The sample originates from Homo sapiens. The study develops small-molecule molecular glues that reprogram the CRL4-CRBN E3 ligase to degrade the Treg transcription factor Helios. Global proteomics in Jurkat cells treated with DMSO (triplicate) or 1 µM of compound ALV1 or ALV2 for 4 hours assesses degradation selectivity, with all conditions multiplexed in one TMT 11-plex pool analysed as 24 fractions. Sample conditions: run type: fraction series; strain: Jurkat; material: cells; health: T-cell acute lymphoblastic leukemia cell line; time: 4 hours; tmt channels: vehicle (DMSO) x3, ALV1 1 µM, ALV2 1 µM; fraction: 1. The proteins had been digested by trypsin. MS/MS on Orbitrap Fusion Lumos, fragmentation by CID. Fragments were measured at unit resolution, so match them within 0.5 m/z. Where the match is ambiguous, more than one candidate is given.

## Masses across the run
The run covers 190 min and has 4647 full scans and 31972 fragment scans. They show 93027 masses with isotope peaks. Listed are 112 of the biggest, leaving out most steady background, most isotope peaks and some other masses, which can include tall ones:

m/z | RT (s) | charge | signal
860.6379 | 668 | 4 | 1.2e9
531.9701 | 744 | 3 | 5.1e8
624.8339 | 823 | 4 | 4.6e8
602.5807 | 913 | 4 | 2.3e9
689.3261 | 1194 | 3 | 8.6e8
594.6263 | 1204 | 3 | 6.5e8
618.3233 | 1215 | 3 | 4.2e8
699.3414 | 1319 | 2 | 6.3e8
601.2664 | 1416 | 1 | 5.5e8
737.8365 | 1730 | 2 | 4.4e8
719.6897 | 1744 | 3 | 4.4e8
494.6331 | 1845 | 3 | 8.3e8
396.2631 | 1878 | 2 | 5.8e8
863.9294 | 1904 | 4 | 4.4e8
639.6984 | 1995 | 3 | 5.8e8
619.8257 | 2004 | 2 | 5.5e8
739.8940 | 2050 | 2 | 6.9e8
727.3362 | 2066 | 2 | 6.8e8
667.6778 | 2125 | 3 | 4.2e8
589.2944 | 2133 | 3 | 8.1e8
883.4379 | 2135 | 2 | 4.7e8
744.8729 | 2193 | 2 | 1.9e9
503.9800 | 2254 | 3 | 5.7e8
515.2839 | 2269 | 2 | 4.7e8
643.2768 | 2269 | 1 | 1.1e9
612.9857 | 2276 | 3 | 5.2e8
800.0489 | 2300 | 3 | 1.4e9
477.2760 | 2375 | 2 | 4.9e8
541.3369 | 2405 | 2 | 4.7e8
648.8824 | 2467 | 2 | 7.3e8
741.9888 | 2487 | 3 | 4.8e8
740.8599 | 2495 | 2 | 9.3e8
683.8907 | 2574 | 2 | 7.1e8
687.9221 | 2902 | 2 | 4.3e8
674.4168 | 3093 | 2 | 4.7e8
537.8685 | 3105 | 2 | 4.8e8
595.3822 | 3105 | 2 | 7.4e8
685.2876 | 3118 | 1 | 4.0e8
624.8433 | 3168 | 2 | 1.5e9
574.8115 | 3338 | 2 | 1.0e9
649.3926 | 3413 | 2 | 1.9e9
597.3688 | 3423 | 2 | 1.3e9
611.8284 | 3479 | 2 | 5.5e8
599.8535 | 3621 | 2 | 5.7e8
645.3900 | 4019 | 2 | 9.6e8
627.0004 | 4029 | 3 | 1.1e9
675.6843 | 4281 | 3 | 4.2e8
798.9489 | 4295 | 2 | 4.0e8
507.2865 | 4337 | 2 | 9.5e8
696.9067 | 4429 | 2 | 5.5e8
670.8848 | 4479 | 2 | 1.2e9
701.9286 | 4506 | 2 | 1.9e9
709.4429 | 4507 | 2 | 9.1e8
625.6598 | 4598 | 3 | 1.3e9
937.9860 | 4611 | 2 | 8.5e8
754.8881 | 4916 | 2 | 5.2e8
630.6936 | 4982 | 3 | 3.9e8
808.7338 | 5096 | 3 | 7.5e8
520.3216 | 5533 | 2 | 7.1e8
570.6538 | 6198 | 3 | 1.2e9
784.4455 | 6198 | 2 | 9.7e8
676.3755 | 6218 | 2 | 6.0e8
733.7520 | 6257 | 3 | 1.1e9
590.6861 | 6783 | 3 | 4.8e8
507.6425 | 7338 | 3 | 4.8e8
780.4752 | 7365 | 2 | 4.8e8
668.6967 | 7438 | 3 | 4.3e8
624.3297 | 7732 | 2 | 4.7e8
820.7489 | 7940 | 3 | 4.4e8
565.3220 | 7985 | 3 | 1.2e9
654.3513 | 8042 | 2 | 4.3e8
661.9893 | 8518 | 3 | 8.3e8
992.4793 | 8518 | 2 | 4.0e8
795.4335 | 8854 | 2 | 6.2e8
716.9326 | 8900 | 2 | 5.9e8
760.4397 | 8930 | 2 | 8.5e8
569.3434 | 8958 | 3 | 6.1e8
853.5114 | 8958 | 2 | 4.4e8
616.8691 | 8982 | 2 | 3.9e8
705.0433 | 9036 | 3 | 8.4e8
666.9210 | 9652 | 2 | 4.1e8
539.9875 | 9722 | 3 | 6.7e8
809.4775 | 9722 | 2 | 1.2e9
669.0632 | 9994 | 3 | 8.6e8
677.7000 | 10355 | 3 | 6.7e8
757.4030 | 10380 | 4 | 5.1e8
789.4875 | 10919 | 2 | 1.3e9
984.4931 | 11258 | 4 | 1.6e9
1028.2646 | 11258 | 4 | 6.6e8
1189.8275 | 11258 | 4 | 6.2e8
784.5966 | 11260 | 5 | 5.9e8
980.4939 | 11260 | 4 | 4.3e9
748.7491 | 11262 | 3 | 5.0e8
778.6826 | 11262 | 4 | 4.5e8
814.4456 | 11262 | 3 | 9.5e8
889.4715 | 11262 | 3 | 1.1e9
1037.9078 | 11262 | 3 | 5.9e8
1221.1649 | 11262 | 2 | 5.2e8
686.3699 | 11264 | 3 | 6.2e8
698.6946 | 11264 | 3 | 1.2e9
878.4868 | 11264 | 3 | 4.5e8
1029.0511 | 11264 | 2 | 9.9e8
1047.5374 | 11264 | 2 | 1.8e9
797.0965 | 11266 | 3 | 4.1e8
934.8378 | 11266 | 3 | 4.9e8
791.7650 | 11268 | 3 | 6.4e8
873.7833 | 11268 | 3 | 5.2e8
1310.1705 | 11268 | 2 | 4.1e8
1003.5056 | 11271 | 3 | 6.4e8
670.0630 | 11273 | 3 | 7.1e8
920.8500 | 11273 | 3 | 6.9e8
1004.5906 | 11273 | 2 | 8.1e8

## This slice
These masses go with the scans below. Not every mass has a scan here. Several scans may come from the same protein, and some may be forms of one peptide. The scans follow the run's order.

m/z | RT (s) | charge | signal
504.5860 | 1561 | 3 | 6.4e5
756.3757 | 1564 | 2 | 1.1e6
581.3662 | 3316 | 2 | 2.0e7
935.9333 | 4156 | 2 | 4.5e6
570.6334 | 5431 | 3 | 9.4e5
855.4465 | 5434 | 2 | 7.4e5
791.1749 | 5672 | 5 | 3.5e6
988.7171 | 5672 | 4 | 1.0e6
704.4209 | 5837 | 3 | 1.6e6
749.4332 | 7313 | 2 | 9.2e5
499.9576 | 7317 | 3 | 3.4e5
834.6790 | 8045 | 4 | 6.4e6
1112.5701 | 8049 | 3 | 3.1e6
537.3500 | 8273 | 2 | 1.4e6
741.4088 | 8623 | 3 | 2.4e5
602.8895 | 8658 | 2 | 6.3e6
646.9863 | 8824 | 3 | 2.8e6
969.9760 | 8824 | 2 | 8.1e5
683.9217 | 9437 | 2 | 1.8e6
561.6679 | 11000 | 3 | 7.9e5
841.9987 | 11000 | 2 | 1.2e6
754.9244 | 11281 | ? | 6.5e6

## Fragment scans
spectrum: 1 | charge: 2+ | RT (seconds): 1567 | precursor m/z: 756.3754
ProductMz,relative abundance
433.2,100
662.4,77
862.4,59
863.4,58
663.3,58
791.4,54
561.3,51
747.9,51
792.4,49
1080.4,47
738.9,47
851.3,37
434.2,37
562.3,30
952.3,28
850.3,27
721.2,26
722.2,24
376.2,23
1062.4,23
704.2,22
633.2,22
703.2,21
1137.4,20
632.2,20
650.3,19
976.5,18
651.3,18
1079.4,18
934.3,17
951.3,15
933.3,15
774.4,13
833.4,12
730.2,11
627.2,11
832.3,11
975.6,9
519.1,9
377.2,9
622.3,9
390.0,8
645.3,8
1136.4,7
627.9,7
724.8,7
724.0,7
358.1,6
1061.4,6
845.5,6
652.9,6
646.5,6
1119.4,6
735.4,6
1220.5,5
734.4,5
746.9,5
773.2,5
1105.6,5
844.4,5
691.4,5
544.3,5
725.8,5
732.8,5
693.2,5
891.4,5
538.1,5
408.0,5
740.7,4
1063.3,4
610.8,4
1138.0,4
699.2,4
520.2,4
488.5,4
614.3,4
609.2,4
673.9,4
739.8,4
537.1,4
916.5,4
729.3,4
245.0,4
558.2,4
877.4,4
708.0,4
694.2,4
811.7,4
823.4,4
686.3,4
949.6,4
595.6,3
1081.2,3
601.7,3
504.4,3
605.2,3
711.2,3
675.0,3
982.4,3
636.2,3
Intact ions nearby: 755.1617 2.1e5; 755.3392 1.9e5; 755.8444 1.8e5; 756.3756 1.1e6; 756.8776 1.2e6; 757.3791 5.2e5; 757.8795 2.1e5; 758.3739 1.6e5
Possible identities:
1) EYDELAETQGK[TMT6plex] - confident, 99%
Explained peaks:
376.2	y1
433.2	y2
561.3	y3
662.4	y4
791.4	y5
862.4	y6
975.6	y7
408.0	b3
537.1	b4
650.3	b5
721.2	b6
850.3	b7
951.3	b8
1079.4	b9
1136.4	b10
645.3	y4-NH3
774.4	y5-NH3
844.4	y6-H2O
845.5	y6-NH3
390.0	b3-H2O
519.1	b4-H2O
632.2	b5-H2O
703.2	b6-H2O
832.3	b7-H2O
933.3	b8-H2O
1061.4	b9-H2O
1062.4	b9-NH3
1119.4	b10-NH3
747.9	p-H2O 2+
434.2	y2 isotope
520.2	b4-H2O isotope
1063.3	b9-NH3 isotope

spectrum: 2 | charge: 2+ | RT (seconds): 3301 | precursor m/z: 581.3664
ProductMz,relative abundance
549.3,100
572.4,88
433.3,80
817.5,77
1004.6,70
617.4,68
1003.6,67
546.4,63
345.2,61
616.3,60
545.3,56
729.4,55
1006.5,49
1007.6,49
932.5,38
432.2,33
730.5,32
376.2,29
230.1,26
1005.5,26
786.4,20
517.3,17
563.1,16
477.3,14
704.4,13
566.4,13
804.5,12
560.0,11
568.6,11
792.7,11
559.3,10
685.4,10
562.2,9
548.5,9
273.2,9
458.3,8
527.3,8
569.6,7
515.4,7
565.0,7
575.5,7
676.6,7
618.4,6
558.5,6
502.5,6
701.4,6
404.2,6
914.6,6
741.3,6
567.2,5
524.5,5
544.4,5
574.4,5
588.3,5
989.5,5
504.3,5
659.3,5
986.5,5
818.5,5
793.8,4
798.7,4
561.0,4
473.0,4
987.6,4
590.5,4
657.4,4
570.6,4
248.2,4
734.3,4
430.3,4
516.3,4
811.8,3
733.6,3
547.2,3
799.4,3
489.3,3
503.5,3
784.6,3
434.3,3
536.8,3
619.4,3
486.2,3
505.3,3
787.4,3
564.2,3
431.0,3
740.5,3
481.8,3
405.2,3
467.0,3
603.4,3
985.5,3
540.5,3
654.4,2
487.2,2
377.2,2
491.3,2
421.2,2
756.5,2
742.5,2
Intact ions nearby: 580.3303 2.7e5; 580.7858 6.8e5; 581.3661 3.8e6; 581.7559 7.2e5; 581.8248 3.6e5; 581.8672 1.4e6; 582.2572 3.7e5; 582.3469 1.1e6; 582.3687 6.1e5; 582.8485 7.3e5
Possible identities:
1) [TMT6plex]-DSLALGK[TMT6plex] - confident, 99%
Explained peaks:
376.2	y1
433.3	y2
546.4	y3
617.4	y4
730.5	y5
817.5	y6
345.2	b1
432.2	b2
545.3	b3
616.3	b4
729.4	b5
786.4	b6
527.3	b3-H2O
404.2	a2
517.3	a3
572.4	p-H2O 2+
377.2	y1 isotope
434.3	y2 isotope
547.2	y3 isotope
618.4	y4 isotope
787.4	b6 isotope
818.5	y6 isotope

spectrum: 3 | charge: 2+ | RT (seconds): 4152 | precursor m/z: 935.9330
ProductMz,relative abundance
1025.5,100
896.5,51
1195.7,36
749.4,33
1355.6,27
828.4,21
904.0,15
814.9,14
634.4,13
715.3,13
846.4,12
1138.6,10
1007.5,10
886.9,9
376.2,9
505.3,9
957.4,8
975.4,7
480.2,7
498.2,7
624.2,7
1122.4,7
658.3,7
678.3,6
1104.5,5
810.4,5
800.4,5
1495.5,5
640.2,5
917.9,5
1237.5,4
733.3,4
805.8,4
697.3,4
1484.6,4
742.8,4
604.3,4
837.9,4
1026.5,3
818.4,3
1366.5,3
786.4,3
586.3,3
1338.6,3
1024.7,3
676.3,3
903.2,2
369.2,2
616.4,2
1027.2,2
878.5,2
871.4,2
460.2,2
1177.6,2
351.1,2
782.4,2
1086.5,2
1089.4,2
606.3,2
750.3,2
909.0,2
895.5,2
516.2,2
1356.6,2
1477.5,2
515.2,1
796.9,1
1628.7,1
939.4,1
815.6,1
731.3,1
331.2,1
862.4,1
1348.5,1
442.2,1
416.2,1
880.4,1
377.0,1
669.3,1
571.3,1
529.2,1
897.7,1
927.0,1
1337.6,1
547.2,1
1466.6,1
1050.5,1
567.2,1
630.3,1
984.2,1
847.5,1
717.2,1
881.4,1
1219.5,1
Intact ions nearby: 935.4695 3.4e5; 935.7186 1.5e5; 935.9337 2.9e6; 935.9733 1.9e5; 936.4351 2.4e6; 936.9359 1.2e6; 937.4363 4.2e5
Possible identities:
1) ELGSEC[Carbamidomethyl]GIEFDEEK[TMT6plex] - confident, 99%
Explained peaks:
376.2	y1
505.3	y2
634.4	y3
749.4	y4
896.5	y5
1025.5	y6
1138.6	y7
1195.7	y8
1355.6	y9
678.3	y9 2+
1484.6	y10
742.8	y10 2+
786.4	y11 2+
814.9	y12 2+
676.3	b6
733.3	b7
846.4	b8
975.4	b9
1122.4	b10
1237.5	b11
1366.5	b12
1495.5	b13
616.4	y3-H2O
878.5	y5-H2O
1007.5	y6-H2O
805.8	y12-H2O 2+
369.2	b4-H2O
498.2	b5-H2O
658.3	b6-H2O
715.3	b7-H2O
828.4	b8-H2O
957.4	b9-H2O
1104.5	b10-H2O
818.4	a8
750.3	y4 isotope
847.5	b8 isotope
897.7	y5 isotope
1026.5	y6 isotope
1356.6	y9 isotope

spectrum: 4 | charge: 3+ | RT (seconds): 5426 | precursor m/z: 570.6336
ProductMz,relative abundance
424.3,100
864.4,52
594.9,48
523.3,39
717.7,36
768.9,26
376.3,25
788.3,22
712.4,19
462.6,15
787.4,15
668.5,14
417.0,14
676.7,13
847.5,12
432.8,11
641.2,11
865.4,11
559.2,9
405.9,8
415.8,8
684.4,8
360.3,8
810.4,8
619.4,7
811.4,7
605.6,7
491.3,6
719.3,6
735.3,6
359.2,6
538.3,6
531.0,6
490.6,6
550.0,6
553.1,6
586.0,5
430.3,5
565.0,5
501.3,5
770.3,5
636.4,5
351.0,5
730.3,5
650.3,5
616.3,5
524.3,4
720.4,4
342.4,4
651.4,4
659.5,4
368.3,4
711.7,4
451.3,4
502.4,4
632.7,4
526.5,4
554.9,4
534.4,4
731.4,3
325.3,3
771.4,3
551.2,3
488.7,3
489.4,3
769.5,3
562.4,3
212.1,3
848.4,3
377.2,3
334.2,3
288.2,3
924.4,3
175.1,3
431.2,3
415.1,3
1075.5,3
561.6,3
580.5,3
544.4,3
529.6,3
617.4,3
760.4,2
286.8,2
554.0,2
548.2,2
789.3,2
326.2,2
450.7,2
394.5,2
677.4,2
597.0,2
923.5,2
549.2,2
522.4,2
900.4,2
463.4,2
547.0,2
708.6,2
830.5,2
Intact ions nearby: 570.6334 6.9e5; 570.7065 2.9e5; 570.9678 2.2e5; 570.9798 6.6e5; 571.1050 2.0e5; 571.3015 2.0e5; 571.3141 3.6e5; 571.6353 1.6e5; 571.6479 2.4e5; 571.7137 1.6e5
Possible identities:
1) [TMT6plex]-SVYAC[Carbamidomethyl]LGNDAAAIR - fairly confident, 90%
Explained peaks:
175.1	y1
288.2	y2
359.2	y3
430.3	y4
501.3	y5
616.3	y6
730.3	y7
787.4	y8
900.4	y9
650.3	b4
810.4	b5
405.9	b5 2+
923.5	b6
641.2	b10 2+
676.7	b11 2+
768.9	b13 2+

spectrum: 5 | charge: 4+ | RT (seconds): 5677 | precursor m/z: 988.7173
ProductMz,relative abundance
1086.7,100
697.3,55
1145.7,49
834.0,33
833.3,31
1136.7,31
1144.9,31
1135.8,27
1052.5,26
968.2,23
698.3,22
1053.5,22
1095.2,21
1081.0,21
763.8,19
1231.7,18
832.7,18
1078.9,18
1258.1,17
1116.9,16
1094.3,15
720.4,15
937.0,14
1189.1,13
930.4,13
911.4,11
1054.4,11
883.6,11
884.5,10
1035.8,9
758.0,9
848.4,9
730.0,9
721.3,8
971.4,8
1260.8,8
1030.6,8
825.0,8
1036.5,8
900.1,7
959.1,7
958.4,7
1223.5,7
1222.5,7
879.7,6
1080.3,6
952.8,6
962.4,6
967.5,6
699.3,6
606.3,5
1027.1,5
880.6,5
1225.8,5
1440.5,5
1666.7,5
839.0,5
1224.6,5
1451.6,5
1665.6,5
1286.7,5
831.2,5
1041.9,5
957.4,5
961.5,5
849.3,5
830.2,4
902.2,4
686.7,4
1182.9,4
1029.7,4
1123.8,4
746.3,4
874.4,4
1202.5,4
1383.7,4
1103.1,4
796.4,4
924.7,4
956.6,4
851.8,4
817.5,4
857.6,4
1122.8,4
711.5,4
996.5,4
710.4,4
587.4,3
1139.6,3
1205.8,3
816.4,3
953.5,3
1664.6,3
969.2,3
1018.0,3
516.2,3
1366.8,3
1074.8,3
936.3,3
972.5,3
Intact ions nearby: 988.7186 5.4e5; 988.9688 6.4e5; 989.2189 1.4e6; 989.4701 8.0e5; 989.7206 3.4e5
Possible identities:
1) [TMT6plex]-HSQDPGTHVVSHFVNWETPQGC[Carbamidomethyl]GLGFQNSEQSR - confident, 99%
Explained peaks:
606.3	y5
720.4	y6
848.4	y7
1052.5	y9
1222.5	y11
883.6	y16 2+
697.3	b4
1094.3	b17 2+
730.0	b17 3+
1144.9	b18 2+
763.8	b18 3+
1035.8	b26 3+
1135.8	b18-H2O 2+
833.3	y15 2+ or b6-H2O
698.3	b4 isotope
721.3	y6 isotope
849.3	y7 isotope
1053.5	y9 isotope

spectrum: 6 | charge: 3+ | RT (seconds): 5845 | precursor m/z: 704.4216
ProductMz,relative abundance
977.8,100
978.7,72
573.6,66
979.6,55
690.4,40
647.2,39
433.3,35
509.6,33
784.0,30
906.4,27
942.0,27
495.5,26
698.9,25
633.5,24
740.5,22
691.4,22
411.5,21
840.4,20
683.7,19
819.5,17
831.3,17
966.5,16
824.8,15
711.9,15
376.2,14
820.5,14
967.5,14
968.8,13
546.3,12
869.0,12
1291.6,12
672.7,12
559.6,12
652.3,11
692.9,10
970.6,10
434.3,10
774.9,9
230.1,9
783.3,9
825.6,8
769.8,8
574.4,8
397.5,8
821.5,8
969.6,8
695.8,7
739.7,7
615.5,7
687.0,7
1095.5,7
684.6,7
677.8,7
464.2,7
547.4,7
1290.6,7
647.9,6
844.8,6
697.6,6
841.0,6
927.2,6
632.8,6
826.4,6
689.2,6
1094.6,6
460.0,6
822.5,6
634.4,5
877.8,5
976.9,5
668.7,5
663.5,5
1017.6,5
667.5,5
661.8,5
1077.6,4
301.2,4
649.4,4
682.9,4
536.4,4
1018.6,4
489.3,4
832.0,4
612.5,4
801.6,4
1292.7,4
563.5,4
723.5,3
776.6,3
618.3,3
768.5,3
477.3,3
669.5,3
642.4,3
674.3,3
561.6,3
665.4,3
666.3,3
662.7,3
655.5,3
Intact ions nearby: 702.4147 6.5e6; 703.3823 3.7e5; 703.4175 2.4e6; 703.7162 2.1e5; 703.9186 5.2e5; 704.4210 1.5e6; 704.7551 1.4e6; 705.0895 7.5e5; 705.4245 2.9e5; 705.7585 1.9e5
Possible identities:
1) [TMT6plex]-AYK[TMT6plex]PVQFEGSLGK[TMT6plex] - confident, 99%
Explained peaks:
376.2	y1
433.3	y2
546.3	y3
633.5	y4
690.4	y5
819.5	y6
966.5	y7
1094.6	y8
1290.6	y10
824.8	y11 2+
906.4	y12 2+
301.2	b1
464.2	b2
411.5	b3 2+
1017.6	b5
509.6	b5 2+
573.6	b6 2+
647.2	b7 2+
711.9	b8 2+
783.3	b10 2+
840.4	b11 2+
869.0	b12 2+
615.5	y4-H2O
1077.6	y8-NH3
774.9	b10-NH3 2+ or b10-H2O 2+
434.3	y2 isotope
634.4	y4 isotope
691.4	y5 isotope

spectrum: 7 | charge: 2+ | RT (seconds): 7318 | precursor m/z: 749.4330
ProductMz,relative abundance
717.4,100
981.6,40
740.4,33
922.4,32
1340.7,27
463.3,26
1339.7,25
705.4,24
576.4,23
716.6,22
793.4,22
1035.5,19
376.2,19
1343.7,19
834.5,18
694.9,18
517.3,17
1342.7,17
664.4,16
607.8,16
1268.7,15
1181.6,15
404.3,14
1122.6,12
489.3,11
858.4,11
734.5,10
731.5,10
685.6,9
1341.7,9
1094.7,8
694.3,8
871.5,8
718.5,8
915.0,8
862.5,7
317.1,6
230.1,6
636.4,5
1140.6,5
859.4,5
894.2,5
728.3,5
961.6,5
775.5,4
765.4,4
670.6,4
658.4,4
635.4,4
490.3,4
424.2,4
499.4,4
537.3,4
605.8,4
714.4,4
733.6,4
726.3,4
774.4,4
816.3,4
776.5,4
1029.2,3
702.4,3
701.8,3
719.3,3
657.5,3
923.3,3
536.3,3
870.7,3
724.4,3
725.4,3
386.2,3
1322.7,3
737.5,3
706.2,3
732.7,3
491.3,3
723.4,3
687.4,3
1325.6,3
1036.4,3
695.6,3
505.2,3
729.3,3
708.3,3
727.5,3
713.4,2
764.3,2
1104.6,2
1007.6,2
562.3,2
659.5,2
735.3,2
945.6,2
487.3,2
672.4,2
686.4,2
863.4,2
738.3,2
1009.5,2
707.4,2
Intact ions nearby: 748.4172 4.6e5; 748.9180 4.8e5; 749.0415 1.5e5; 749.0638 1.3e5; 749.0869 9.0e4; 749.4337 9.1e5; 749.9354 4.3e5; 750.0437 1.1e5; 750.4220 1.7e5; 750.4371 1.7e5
Possible identities:
1) [TMT6plex]-SSIFEEISK[TMT6plex] - confident, 99%
Explained peaks:
463.3	y2
576.4	y3
705.4	y4
834.5	y5
981.6	y6
1094.7	y7
1181.6	y8
317.1	b1
404.3	b2
517.3	b3
664.4	b4
793.4	b5
922.4	b6
1035.5	b7
1122.6	b8
687.4	y4-H2O
386.2	b2-H2O
499.4	b3-H2O
775.5	b5-H2O
1104.6	b8-H2O
489.3	a3
636.4	a4
1007.6	a7
376.2	y1 or a2
740.4	p-H2O 2+
706.2	y4 isotope
923.3	b6 isotope
1036.4	b7 isotope

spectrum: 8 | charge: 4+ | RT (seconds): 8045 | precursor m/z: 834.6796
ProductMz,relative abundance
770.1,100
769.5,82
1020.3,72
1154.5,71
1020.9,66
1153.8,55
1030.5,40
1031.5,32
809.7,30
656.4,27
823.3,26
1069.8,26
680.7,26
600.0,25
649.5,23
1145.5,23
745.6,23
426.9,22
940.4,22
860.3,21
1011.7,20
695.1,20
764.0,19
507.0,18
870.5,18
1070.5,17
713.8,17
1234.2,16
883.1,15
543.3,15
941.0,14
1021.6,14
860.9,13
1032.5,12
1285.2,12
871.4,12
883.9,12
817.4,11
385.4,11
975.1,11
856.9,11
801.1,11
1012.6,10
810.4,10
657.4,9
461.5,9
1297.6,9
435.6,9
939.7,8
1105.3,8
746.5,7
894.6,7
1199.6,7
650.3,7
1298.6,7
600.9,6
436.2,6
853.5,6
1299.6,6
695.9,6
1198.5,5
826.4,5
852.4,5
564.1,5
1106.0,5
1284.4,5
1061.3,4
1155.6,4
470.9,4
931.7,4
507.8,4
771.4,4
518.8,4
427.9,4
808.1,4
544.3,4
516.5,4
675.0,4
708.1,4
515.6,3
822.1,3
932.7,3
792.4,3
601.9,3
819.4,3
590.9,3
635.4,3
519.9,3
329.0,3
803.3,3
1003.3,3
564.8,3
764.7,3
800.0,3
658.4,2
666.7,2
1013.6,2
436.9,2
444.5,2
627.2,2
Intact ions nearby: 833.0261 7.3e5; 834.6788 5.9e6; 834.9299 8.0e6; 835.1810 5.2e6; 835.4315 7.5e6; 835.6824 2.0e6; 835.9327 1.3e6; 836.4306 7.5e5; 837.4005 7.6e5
Possible identities:
1) [TMT6plex]-QGQIITC[Carbamidomethyl]PAVC[Carbamidomethyl]NFQTGEYVVVHDNK[TMT6plex] - confident, 99%
Explained peaks:
695.1	y10 2+
745.6	y11 2+
809.7	y12 2+
883.1	y13 2+
1020.3	y15 2+
1069.8	y16 2+
1153.8	y18 2+
543.3	b3
656.4	b4
769.5	b5
870.5	b6
1030.5	b7
649.5	b10 2+
1021.6	y7-H2O
853.5	b6-NH3
940.4	y6 or y14 2+
1297.6	b10 or b21 2+
544.3	b3 isotope
657.4	b4 isotope
871.4	b6 isotope
1031.5	b7 isotope

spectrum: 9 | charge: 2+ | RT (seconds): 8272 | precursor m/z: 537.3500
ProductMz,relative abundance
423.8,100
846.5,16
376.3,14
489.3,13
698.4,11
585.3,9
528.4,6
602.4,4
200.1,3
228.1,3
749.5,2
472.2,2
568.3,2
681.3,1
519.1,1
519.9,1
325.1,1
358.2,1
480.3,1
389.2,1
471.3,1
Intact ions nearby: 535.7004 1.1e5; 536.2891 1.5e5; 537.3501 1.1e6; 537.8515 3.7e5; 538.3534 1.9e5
Possible identities:
1) NLPFLIK[TMT6plex] - fairly confident, 85%
2) NLPFILK[TMT6plex] - doubtful, 5%
3) NLPFLLK[TMT6plex] - doubtful, 5%
Explained peaks for the first candidate:
376.3	y1
489.3	y2
602.4	y3
846.5	y5
423.8	y5 2+
228.1	b2
585.3	b5
698.4	b6
568.3	b5-NH3
681.3	b6-NH3
200.1	a2
528.4	p-H2O 2+

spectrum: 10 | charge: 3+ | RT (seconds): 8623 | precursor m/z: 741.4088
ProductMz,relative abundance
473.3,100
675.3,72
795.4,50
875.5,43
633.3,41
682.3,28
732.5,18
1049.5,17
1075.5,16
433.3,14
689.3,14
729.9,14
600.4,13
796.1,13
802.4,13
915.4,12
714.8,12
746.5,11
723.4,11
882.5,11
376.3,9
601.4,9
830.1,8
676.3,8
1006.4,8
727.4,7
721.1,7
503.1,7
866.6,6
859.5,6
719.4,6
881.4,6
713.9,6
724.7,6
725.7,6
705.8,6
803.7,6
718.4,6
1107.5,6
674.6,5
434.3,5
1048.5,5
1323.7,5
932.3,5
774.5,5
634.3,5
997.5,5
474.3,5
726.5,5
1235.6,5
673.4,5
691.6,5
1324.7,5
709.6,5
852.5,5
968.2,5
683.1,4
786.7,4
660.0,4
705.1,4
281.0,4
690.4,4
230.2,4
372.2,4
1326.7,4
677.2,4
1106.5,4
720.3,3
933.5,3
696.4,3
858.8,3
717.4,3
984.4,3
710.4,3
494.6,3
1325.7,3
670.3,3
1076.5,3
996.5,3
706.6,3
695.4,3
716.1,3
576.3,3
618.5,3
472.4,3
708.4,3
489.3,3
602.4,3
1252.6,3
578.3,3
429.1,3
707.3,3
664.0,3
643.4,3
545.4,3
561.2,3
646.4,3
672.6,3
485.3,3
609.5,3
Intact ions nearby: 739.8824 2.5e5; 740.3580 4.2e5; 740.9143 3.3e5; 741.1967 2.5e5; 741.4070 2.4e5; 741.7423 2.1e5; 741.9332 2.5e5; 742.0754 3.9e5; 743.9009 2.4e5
Possible identities:
1) [TMT6plex]-QM[Oxidation]AVPSFTQQILC[Carbamidomethyl]PK[TMT6plex] - confident, 99%
Explained peaks:
376.3	y1
473.3	y2
633.3	y3
746.5	y4
774.5	y11 2+
576.3	b3
675.3	b4
1006.4	b7
1107.5	b8
1235.6	b9
795.4	b12 2+
875.5	b13 2+
729.9	b11-H2O 2+
682.3	y9 2+ or b10 2+
915.4	b14-H2O 2+ or b14-NH3 2+
474.3	y2 isotope
634.3	y3 isotope
676.3	b4 isotope

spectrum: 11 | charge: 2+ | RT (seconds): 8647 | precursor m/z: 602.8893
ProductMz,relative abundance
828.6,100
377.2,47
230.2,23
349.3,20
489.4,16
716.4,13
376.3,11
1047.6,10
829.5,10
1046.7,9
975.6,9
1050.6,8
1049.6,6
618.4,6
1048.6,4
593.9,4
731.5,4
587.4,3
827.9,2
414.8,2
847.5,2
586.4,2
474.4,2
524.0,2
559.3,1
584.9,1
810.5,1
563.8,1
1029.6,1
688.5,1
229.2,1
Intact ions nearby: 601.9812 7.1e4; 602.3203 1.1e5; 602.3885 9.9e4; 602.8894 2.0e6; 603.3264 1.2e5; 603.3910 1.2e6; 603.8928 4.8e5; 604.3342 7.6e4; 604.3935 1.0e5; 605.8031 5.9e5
Possible identities: not identified

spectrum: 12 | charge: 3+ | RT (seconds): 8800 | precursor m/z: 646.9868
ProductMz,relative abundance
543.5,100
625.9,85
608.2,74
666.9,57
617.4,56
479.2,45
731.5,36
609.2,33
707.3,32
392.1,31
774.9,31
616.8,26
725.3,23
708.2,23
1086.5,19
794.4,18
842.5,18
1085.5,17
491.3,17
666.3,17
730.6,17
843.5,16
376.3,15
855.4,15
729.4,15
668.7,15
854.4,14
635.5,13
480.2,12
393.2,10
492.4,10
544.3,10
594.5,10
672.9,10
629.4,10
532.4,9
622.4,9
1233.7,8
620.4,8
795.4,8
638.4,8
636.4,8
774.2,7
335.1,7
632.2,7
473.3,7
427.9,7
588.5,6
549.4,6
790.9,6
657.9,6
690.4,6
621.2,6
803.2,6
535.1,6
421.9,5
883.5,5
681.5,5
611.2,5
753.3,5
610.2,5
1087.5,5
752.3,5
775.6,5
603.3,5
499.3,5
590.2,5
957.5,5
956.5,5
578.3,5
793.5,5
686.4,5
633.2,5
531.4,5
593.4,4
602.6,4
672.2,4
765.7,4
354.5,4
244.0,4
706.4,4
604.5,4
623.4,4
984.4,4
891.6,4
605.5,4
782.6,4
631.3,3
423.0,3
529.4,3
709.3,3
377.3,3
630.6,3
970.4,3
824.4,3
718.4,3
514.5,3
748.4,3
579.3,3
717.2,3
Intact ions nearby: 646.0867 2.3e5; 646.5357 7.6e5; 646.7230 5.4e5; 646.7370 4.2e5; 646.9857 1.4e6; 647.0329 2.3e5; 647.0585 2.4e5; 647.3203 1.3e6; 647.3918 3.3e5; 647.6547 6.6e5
Possible identities:
1) [TMT6plex]-LQEELNEFVESGC[Carbamidomethyl]R - confident, 99%
Explained peaks:
335.1	y2
392.1	y3
479.2	y4
608.2	y5
707.3	y6
854.4	y7
549.4	y9 2+
729.4	b4
842.5	b5
956.5	b6
1085.5	b7
543.5	b7 2+
616.8	b8 2+
666.3	b9 2+
774.9	b11 2+
590.2	y5-H2O
824.4	b5-H2O
393.2	y3 isotope
480.2	y4 isotope
609.2	y5 isotope

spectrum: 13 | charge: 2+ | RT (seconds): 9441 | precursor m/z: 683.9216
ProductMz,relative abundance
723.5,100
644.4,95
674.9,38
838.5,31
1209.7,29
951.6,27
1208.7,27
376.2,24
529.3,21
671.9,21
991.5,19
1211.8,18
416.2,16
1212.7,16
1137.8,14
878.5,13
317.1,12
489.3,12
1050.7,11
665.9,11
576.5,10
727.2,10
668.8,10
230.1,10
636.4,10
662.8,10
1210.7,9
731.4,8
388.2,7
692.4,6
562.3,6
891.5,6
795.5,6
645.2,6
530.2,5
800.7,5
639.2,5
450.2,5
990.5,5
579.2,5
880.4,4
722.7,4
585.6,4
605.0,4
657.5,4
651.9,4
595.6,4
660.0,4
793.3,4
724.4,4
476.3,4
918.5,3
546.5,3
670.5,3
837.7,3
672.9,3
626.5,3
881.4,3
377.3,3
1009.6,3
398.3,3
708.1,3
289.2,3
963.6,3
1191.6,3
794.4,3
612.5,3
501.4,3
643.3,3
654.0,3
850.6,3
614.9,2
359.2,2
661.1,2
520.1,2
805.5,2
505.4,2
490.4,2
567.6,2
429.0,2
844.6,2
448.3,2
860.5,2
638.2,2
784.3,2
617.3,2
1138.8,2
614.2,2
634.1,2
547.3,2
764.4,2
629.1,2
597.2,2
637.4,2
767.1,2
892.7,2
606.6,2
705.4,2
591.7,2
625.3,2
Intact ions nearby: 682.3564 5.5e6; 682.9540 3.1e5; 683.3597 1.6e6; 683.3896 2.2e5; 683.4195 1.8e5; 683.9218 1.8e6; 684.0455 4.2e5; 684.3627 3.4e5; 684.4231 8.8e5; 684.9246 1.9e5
Possible identities:
1) [TMT6plex]-SVLDSFLK[TMT6plex] - confident, 99%
Explained peaks:
376.2	y1
489.3	y2
636.4	y3
723.5	y4
838.5	y5
951.6	y6
1050.7	y7
317.1	b1
416.2	b2
529.3	b3
644.4	b4
731.4	b5
878.5	b6
991.5	b7
359.2	y1-NH3
705.4	y4-H2O
398.3	b2-H2O
860.5	b6-H2O
289.2	a1
388.2	a2
501.4	a3
963.6	a7
674.9	p-H2O 2+
377.3	y1 isotope
490.4	y2 isotope
530.2	b3 isotope
637.4	y3 isotope
645.2	b4 isotope
724.4	y4 isotope

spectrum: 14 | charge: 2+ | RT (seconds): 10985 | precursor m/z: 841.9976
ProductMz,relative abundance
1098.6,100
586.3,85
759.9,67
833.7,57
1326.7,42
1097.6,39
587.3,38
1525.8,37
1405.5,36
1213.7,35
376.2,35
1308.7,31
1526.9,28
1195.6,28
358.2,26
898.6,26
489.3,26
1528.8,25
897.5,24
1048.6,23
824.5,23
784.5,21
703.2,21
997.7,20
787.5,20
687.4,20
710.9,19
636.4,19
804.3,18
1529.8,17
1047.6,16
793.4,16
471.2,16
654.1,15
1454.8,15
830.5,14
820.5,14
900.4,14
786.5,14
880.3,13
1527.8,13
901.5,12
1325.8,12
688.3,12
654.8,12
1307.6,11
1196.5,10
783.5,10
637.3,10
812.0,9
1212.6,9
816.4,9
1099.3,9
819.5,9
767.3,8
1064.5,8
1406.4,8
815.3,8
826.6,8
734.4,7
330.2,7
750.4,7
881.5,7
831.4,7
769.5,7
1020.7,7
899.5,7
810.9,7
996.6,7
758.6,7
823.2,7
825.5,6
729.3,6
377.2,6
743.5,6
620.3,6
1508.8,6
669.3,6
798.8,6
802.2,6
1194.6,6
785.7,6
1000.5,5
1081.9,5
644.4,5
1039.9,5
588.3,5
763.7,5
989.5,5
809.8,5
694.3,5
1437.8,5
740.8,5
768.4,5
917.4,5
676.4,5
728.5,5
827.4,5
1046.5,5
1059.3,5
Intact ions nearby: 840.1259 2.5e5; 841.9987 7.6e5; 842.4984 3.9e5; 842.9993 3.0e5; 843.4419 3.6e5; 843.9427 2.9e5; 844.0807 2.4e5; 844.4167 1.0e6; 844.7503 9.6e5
Possible identities:
1) [TMT6plex]-QLDTVNFFLK[TMT6plex] - confident, 99%
Explained peaks:
376.2	y1
489.3	y2
636.4	y3
783.5	y4
897.5	y5
996.6	y6
1097.6	y7
1212.6	y8
1325.8	y9
358.2	b1
471.2	b2
586.3	b3
687.4	b4
786.5	b5
900.4	b6
1047.6	b7
1194.6	b8
1307.6	b9
1308.7	y9-NH3
669.3	b4-H2O
769.5	b5-NH3
330.2	a1
377.2	y1 isotope
587.3	b3 isotope
637.3	y3 isotope

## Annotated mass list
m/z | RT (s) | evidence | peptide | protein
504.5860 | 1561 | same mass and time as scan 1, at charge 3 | EYDELAETQGK[TMT6plex] | KDM1A
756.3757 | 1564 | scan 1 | EYDELAETQGK[TMT6plex] | KDM1A
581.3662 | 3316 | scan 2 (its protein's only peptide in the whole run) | [TMT6plex]-DSLALGK[TMT6plex] | PIK3CB (or a close relative) (rests on one peptide)
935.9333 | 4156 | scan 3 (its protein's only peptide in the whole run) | ELGSEC[Carbamidomethyl]GIEFDEEK[TMT6plex] | DDOST (rests on one peptide)
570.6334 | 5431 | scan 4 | [TMT6plex]-SVYAC[Carbamidomethyl]LGNDAAAIR | NUP188
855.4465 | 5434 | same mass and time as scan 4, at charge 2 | [TMT6plex]-SVYAC[Carbamidomethyl]LGNDAAAIR | NUP188
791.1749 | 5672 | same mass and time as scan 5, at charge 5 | [TMT6plex]-HSQDPGTHVVSHFVNWETPQGC[Carbamidomethyl]GLGFQNSEQSR | NOL11
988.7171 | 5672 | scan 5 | [TMT6plex]-HSQDPGTHVVSHFVNWETPQGC[Carbamidomethyl]GLGFQNSEQSR | NOL11
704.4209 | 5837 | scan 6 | [TMT6plex]-AYK[TMT6plex]PVQFEGSLGK[TMT6plex] | PATL1
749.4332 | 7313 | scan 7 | [TMT6plex]-SSIFEEISK[TMT6plex] | SPG11
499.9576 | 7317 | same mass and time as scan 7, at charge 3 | [TMT6plex]-SSIFEEISK[TMT6plex] | SPG11
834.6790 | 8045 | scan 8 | [TMT6plex]-QGQIITC[Carbamidomethyl]PAVC[Carbamidomethyl]NFQTGEYVVVHDNK[TMT6plex] | NOL11
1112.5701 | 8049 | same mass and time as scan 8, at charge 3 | [TMT6plex]-QGQIITC[Carbamidomethyl]PAVC[Carbamidomethyl]NFQTGEYVVVHDNK[TMT6plex] | NOL11
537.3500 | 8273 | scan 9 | NLPFLIK[TMT6plex] | PATL1 (or a close relative)
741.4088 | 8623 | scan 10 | [TMT6plex]-QM[Oxidation]AVPSFTQQILC[Carbamidomethyl]PK[TMT6plex] | PATL1
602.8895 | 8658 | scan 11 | not assigned | -
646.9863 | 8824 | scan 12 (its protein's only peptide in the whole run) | [TMT6plex]-LQEELNEFVESGC[Carbamidomethyl]R | SNRNP48 (rests on one peptide)
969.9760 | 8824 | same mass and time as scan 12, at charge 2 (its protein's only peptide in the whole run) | [TMT6plex]-LQEELNEFVESGC[Carbamidomethyl]R | SNRNP48 (rests on one peptide)
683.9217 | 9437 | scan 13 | [TMT6plex]-SVLDSFLK[TMT6plex] | SPG11
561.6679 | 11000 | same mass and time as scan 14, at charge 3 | [TMT6plex]-QLDTVNFFLK[TMT6plex] | SPG11
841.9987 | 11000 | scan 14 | [TMT6plex]-QLDTVNFFLK[TMT6plex] | SPG11
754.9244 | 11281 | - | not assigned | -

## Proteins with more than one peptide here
- Scans 5 and 8: 2 peptides of Nucleolar protein 11 (NOL11, Q9H8H0). These scans cover residues 61-85 and 347-379 of its 719 residues.
- Scans 6, 9 and 10: 3 peptides of Protein PAT1 homolog 1 (PATL1, Q86TB9). These scans cover residues 198-212, 472-484 and 619-625 of its 770 residues. 1 of the peptides could also come from a close relative.
- Scans 7, 13 and 14: 3 peptides of Spatacsin (SPG11, Q96JI7). These scans cover residues 541-550, 828-835 and 2375-2383 of its 2443 residues.